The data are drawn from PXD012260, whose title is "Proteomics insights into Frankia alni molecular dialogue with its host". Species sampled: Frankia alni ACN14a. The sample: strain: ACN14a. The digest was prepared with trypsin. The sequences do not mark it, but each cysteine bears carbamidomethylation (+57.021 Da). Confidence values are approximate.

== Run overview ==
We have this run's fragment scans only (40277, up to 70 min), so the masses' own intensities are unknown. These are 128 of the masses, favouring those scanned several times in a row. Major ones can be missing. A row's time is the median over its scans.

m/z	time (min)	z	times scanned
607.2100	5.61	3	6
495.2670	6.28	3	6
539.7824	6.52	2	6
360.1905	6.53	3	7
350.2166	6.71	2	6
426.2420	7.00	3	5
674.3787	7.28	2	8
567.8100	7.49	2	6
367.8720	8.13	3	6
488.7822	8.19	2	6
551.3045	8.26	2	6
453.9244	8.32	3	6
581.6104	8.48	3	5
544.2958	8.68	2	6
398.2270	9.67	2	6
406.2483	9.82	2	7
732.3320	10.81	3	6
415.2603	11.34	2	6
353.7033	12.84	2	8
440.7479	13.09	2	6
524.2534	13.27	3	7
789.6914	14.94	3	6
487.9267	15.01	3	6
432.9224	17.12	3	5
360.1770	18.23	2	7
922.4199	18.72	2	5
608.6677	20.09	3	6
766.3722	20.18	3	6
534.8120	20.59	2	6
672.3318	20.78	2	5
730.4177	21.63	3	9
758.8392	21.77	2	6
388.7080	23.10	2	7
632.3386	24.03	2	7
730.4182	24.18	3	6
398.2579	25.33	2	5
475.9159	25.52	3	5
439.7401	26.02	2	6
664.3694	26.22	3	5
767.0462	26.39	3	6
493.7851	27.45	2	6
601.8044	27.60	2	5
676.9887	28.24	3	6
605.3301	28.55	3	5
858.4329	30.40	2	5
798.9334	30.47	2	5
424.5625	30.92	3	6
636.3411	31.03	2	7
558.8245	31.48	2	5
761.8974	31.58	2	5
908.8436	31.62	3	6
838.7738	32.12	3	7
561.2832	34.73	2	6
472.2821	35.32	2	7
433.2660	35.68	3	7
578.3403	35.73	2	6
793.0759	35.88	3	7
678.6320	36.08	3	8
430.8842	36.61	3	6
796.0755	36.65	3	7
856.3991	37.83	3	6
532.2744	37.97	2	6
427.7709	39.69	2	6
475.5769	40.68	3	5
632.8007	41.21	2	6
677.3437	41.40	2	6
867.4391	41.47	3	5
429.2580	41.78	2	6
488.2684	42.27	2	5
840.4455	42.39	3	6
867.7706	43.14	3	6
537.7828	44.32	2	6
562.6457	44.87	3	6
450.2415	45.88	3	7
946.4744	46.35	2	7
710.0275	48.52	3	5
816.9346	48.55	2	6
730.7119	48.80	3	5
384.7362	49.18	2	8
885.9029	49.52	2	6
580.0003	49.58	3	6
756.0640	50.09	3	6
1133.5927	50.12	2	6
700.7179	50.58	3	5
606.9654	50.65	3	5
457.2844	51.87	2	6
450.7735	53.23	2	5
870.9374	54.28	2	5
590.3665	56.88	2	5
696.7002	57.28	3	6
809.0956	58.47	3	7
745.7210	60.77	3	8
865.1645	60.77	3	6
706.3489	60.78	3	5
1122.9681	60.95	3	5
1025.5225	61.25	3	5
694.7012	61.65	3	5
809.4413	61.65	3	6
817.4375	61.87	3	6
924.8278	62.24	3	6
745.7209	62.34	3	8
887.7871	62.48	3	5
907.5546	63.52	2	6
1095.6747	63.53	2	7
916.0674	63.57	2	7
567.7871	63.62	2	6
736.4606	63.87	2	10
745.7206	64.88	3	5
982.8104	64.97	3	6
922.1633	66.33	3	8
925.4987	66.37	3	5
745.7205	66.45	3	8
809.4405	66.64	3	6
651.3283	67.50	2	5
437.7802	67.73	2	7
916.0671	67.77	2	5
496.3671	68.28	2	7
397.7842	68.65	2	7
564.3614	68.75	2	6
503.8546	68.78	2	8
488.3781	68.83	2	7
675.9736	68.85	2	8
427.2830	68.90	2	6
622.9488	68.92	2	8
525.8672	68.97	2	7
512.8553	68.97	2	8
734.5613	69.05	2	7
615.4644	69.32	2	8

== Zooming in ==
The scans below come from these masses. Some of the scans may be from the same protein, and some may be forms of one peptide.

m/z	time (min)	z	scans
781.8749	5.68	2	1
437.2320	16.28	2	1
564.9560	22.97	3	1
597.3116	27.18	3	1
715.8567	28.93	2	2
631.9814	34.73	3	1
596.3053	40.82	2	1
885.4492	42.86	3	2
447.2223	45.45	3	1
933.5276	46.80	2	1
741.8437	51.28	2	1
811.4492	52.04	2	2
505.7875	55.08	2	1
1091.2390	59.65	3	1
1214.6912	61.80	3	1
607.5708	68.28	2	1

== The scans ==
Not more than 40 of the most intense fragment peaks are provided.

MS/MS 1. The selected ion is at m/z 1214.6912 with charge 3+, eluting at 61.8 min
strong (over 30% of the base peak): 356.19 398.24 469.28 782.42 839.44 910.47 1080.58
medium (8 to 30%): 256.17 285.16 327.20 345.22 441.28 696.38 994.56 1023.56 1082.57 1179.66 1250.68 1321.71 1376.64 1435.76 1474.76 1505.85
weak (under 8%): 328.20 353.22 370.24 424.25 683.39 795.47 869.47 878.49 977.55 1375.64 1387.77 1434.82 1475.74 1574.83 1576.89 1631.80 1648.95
Interpretation: AAIAAAPTVEVAVVTVLTSLDAAALAAVGLAGPPQDAVR isolated at M+2, 90%
Source protein: Orotidine 5'-phosphate decarboxylase (pyrF, Q0RF82)
Annotation: 839.44 -> y8, 782.42 -> y7, 1080.58 -> y11, 469.28 -> b6, 910.47 -> y9, 398.24 -> b5, 1250.68 -> y13, 1023.56 -> y10, 1321.71 -> y14, 1179.66 -> y12, 327.20 -> b4, 345.22 -> y3, 256.17 -> b3, 1505.85 -> y16, 994.56 -> b11, 1434.82 -> y15, 370.24 -> a5, 328.20 -> y3-NH3, 1576.89 -> y17

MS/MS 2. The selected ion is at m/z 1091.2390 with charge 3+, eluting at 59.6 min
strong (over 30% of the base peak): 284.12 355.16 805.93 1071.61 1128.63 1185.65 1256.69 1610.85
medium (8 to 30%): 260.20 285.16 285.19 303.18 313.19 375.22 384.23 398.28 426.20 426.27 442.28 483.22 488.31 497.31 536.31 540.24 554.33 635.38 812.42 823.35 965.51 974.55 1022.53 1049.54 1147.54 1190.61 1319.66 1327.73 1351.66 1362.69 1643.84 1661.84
Interpretation: AAGLLAGPADGAGPAELGTAPGEAAGGPPELFLDLK, 90%
Source protein: Orotidine 5'-phosphate decarboxylase (pyrF, Q0RF82)
Annotation: 1610.85 -> y16, 1185.65 -> y11, 1071.61 -> y9, 805.93 -> y16++, 355.16 -> int GPAE, 1256.69 -> y12, 284.12 -> int PAD, 1128.63 -> y10, 1327.73 -> y13, 1319.66 -> b16, 1022.53 -> b13, 426.20 -> int PGEAA, 497.31 -> b6, 426.27 -> b5, 965.51 -> b12, 260.20 -> y2, 313.19 -> b4, 1643.84 -> b20-H2O, 1661.84 -> b20, 285.19 -> a4, 488.31 -> y4, 375.22 -> y3, 554.33 -> b7, 974.55 -> y8, 1190.61 -> b15, 483.22 -> int PGEAAG, 398.28 -> a5

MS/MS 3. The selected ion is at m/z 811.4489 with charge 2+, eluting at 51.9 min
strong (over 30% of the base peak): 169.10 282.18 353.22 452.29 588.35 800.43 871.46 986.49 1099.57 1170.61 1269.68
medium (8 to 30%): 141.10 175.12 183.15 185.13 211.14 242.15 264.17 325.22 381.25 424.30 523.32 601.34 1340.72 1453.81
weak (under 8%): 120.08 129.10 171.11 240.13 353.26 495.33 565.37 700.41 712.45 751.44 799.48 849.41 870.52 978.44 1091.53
Interpretation: APLAVALDAPDGATALR, 99%
Source protein: Orotidine 5'-phosphate decarboxylase (pyrF, Q0RF82)
Annotation: 1170.61 -> y12, 871.46 -> y9, 282.18 -> b3, 986.49 -> y10, 353.22 -> b4, 800.43 -> y8, 1099.57 -> y11, 588.35 -> y6, 452.29 -> b5, 1269.68 -> y13, 169.10 -> b2, 381.25 -> int PLAV, 523.32 -> b6, 1340.72 -> y14, 175.12 -> y1, 211.14 -> int PL, 325.22 -> a4, 141.10 -> a2, 183.15 -> int PL-CO, 264.17 -> b3-H2O, 185.13 -> int LA, 242.15 -> int AVA, 1453.81 -> y15, 751.44 -> b8, 495.33 -> a6, 171.11 -> int AV, 565.37 -> int PLAVAL

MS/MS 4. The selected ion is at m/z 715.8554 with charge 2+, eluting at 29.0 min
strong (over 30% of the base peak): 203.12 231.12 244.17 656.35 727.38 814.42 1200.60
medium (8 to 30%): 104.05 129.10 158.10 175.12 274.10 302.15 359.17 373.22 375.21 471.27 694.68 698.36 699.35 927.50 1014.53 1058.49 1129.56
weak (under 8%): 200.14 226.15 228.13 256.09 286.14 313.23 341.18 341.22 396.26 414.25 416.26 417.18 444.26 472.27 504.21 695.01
Interpretation: MVADSISAGQGPAAR, 99%
Source protein: Orotidine 5'-phosphate decarboxylase (pyrF, Q0RF82)
Annotation: 814.42 -> y9, 203.12 -> a2, 656.35 -> y7, 231.12 -> b2, 1200.60 -> y13, 727.38 -> y8, 1014.53 -> y11, 175.12 -> y1, 927.50 -> y10, 1129.56 -> y12, 471.27 -> y5, 274.10 -> int ADS, 104.05 -> Imm-M, 302.15 -> b3, 414.25 -> y4, 504.21 -> b5, 417.18 -> b4, 256.09 -> int ADS-H2O, 286.14 -> int VAD

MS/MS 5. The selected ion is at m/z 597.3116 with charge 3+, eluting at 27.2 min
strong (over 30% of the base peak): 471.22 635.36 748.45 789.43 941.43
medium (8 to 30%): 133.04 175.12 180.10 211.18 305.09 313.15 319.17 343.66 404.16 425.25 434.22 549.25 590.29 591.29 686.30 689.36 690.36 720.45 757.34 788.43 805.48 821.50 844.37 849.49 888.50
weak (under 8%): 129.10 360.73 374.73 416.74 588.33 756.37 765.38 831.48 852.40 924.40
Interpretation: RPPLGNLTPSAHDMQR, 99%
Source protein: Acyl-CoA dehydrogenase (FRAAL4883, Q0RG65)
Annotation: 941.43 -> y8, 635.36 -> b6, 471.22 -> y8++, 748.45 -> b7, 849.49 -> b8, 844.37 -> y7, 425.25 -> b8++, 549.25 -> y4, 343.66 -> y5++, 720.45 -> a7, 686.30 -> y5, 434.22 -> y3, 175.12 -> y1, 821.50 -> a8, 757.34 -> y6, 374.73 -> b7++, 416.74 -> b8-NH3++, 924.40 -> y8-NH3, 831.48 -> b8-H2O

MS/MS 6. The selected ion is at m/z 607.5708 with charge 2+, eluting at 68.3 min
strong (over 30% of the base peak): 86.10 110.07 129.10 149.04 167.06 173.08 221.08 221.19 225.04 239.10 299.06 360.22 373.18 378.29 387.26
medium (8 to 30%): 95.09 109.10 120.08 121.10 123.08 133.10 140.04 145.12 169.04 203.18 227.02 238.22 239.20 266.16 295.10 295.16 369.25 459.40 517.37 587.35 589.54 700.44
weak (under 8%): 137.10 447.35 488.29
Interpretation: not identified

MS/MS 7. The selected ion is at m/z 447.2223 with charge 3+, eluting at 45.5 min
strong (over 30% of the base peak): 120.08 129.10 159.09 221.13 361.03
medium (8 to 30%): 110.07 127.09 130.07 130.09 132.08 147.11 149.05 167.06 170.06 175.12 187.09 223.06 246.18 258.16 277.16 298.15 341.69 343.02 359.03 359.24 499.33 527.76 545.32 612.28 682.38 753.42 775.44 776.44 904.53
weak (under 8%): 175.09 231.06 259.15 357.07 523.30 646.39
Interpretation: VWDDAAHWALR, 98%
Source protein: Acyl-CoA dehydrogenase (FRAAL4883, Q0RG65)
Annotation: 159.09 -> Imm-W, 545.32 -> y4, 110.07 -> Imm-H, 175.12 -> y1, 682.38 -> y5, 341.69 -> y5++, 527.76 -> y9++, 612.28 -> y10-NH3++, 359.24 -> y3, 258.16 -> a2, 753.42 -> y6

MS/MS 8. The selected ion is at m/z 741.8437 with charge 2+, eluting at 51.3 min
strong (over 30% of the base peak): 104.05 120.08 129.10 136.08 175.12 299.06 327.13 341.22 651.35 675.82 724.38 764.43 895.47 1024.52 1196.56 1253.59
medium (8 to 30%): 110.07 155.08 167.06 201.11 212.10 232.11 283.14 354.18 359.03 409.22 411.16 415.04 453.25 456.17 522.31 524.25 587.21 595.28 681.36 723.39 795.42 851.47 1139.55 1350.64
Interpretation: MPGGDEMIEIYAR isolated at M+1, 99%
Source protein: Acyl-CoA dehydrogenase (FRAAL4883, Q0RG65)
Annotation: 1253.59 -> y11, 675.82 -> y12++, 175.12 -> y1, 651.35 -> y5, 327.13 -> int PGGD, 764.43 -> y6, 104.05 -> Imm-M, 895.47 -> y7, 136.08 -> Imm-Y, 1024.52 -> y8, 1196.56 -> y10, 522.31 -> y4, 409.22 -> y3, 1350.64 -> y12, 155.08 -> int PG, 212.10 -> int PGG, 1139.55 -> y9, 456.17 -> int PGGDE, 587.21 -> b6, 201.11 -> a2

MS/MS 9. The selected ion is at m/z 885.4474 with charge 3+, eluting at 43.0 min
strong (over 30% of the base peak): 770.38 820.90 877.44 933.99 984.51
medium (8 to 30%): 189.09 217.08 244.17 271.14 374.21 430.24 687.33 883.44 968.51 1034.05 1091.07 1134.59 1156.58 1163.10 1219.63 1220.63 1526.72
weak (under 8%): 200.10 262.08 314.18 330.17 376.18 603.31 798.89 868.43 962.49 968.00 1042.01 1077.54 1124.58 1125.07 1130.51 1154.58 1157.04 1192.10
Interpretation: SELGSNVTLITPGVRPEGSEAADQAR, 90%
Source protein: Orotidine 5'-phosphate decarboxylase (pyrF, Q0RF82)
Annotation: 984.51 -> y19++, 877.44 -> y17++, 820.90 -> y16++, 933.99 -> y18++, 770.38 -> y15++, 217.08 -> b2, 1163.10 -> y23++, 1034.05 -> y20++, 1091.07 -> y21++, 374.21 -> y3, 1134.59 -> y22++, 687.33 -> b7, 189.09 -> a2, 1219.63 -> y24++, 330.17 -> b3, 200.10 -> int QA, 1130.51 -> y11, 1154.58 -> y23-NH3++

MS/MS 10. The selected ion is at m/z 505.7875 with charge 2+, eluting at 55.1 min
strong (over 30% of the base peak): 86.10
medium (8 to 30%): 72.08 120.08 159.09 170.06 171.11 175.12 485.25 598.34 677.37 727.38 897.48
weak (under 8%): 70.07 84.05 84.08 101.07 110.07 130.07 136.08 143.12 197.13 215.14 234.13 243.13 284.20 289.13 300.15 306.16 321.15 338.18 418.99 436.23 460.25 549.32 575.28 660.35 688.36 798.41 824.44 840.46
Interpretation: IGLELFYR, 99%
Source protein: Orotidine 5'-phosphate decarboxylase (pyrF, Q0RF82)
Annotation: 86.10 -> Imm-L/I, 897.48 -> y7, 727.38 -> y5, 598.34 -> y4, 175.12 -> y1, 171.11 -> b2, 120.08 -> Imm-F, 485.25 -> y3, 143.12 -> a2, 840.46 -> y6, 243.13 -> int LE, 215.14 -> int LE-CO, 136.08 -> Imm-Y, 338.18 -> y2, 300.15 -> int GLE, 284.20 -> b3, 321.15 -> y2-NH3, 84.05 -> Imm-E-H2O
Likely co-fragmented peptide: WFQLGFGR (2+), giving 436.23 -> y4, 549.32 -> y5, 677.37 -> y6, 824.44 -> y7

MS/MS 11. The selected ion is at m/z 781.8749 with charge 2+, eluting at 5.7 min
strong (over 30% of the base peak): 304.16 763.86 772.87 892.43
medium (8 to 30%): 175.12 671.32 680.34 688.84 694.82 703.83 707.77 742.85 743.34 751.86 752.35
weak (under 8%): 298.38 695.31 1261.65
Interpretation: unknown

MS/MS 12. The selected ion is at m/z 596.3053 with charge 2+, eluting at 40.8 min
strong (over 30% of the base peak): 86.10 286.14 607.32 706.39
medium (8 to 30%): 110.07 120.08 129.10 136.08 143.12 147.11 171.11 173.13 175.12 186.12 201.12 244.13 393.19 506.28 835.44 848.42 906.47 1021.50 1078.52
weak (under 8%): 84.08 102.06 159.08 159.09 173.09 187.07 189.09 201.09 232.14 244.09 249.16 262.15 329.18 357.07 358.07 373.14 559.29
Interpretation: LGDAEVTLMSR, 99%
Source protein: Monooxygenase (FRAAL3213, Q0RKU8)
Annotation: 86.10 -> Imm-L/I, 706.39 -> y6, 607.32 -> y5, 286.14 -> b3, 835.44 -> y7, 1078.52 -> y10, 175.12 -> y1, 171.11 -> b2, 906.47 -> y8, 143.12 -> a2, 506.28 -> y4, 1021.50 -> y9, 173.13 -> int VT-CO, 393.19 -> y3, 201.12 -> int VT, 173.09 -> int AE-CO, 159.08 -> int DA-CO, 201.09 -> int AE, 187.07 -> int DA, 262.15 -> y2, 373.14 -> int GDAE, 102.06 -> Imm-E, 244.09 -> int GDA

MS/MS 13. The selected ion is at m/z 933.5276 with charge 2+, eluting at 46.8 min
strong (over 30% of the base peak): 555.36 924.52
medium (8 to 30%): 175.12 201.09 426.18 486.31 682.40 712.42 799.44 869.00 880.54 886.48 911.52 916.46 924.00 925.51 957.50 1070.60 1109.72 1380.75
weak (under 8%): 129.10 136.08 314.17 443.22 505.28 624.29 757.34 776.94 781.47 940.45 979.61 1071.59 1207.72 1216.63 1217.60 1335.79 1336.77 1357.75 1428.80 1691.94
Interpretation: EALEAGADLVVVGRPITR, 90%
Source protein: Orotidine 5'-phosphate decarboxylase (pyrF, Q0RF82)
Annotation: 924.52 -> precursor-H2O++, 555.36 -> y10++, 175.12 -> y1, 712.42 -> y14++, 486.31 -> y4, 869.00 -> y17++, 682.40 -> y6-NH3, 880.54 -> y8-NH3, 1380.75 -> b14, 1109.72 -> y10, 201.09 -> b2, 1335.79 -> y13-NH3, 776.94 -> y15++, 757.34 -> b8, 979.61 -> y9-NH3, 1207.72 -> y11-NH3, 781.47 -> y7-NH3, 1691.94 -> b17, 443.22 -> b4, 314.17 -> b3, 624.29 -> b7-H2O

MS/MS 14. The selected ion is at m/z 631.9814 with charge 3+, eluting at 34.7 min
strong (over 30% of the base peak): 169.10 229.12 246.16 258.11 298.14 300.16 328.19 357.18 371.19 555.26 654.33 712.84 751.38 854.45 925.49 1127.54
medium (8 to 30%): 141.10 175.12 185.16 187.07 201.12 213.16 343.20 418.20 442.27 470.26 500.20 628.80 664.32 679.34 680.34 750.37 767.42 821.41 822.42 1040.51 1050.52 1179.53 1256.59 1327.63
Interpretation: LDAAVPAESDASIVHGDAR, 99%
Source protein: Acyl-CoA dehydrogenase (FRAAL4883, Q0RG65)
Annotation: 246.16 -> y2, 300.16 -> b3, 712.84 -> y14++, 371.19 -> b4, 258.11 -> int DAA, 229.12 -> b2, 555.26 -> y5, 654.33 -> y6, 169.10 -> int PA, 854.45 -> y8, 1127.54 -> y11, 357.18 -> int DAAV, 925.49 -> y9, 298.14 -> int PAE, 141.10 -> int PA-CO, 418.20 -> y4, 1256.59 -> y12, 1040.51 -> y10, 500.20 -> int PAESD, 767.42 -> y7, 343.20 -> a4, 201.12 -> a2, 664.32 -> y13++, 442.27 -> a5, 1327.63 -> y13, 628.80 -> y12++, 187.07 -> int DA, 175.12 -> y1, 470.26 -> b5
Likely co-fragmented peptide: VLDLAAGTATSSR (2+), giving 213.16 -> b2, 328.19 -> b3, 679.34 -> y7, 750.37 -> y8, 821.41 -> y9

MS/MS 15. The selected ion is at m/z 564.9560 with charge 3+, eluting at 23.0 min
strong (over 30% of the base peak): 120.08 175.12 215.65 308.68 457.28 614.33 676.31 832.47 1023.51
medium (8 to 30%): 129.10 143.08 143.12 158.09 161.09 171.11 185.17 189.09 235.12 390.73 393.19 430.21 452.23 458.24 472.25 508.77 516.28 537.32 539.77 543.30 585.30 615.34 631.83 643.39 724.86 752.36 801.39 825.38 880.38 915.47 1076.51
Interpretation: SRADLAPYSDADVRR isolated at M+1, 99%
Source protein: Acyl-CoA dehydrogenase (FRAAL4883, Q0RG65)
Annotation: 175.12 -> y1, 215.65 -> y3++, 614.33 -> b6, 308.68 -> y5++, 430.21 -> b4, 539.77 -> y9++, 1076.51 -> b10, 724.86 -> y13++, 801.39 -> y7-NH3, 631.83 -> y11++, 158.09 -> b3++

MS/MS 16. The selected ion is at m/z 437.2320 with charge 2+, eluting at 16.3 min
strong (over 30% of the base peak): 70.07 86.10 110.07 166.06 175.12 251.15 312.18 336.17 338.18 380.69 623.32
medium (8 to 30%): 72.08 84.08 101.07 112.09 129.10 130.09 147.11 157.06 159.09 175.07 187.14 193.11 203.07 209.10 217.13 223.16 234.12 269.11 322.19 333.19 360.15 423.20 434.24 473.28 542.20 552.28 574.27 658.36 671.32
Interpretation: LHAVDYR, 99%
Source protein: Acyl-CoA dehydrogenase (FRAAL4883, Q0RG65)
Annotation: 338.18 -> y2, 110.07 -> Imm-H, 86.10 -> Imm-L/I, 251.15 -> b2, 623.32 -> y5, 380.69 -> y6++, 175.12 -> y1, 72.08 -> Imm-V, 223.16 -> a2, 209.10 -> int HA, 423.20 -> int HAVD, 112.09 -> Imm-R-NH3, 552.28 -> y4, 322.19 -> b3

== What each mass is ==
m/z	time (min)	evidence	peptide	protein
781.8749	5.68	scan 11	not assigned	-
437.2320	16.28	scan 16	LHAVDYR	Acyl-CoA dehydrogenase (Q0RG65)
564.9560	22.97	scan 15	SRADLAPYSDADVRR isolated at M+1	Acyl-CoA dehydrogenase (Q0RG65)
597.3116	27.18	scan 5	RPPLGNLTPSAHDMQR	Acyl-CoA dehydrogenase (Q0RG65)
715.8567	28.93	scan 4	MVADSISAGQGPAAR	pyrF
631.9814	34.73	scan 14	LDAAVPAESDASIVHGDAR	Acyl-CoA dehydrogenase (Q0RG65)
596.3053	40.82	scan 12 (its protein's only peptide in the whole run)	LGDAEVTLMSR	Monooxygenase (Q0RKU8) (rests on one peptide)
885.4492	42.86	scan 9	SELGSNVTLITPGVRPEGSEAADQAR	pyrF
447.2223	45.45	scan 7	VWDDAAHWALR	Acyl-CoA dehydrogenase (Q0RG65)
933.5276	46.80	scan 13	EALEAGADLVVVGRPITR	pyrF
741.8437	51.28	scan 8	MPGGDEMIEIYAR isolated at M+1	Acyl-CoA dehydrogenase (Q0RG65)
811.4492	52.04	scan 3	APLAVALDAPDGATALR	pyrF
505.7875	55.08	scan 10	IGLELFYR	pyrF
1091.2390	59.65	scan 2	AAGLLAGPADGAGPAELGTAPGEAAGGPPELFLDLK	pyrF
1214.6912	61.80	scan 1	AAIAAAPTVEVAVVTVLTSLDAAALAAVGLAGPPQDAVR isolated at M+2	pyrF
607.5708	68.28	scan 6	not assigned	-

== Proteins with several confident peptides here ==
- Scans 1, 2, 3, 4, 9, 10 and 13: 7 peptides of Orotidine 5'-phosphate decarboxylase (pyrF, Q0RF82). These scans cover residues 14-30, 44-51, 62-97, 133-171, 197-222, 228-245 and 255-269 of its 269 residues.
- Scans 5, 7, 8, 14, 15 and 16: 6 peptides of Acyl-CoA dehydrogenase (FRAAL4883, Q0RG65). These scans cover residues 74-100, 145-159, 171-177, 220-238 and 296-308 of its 369 residues.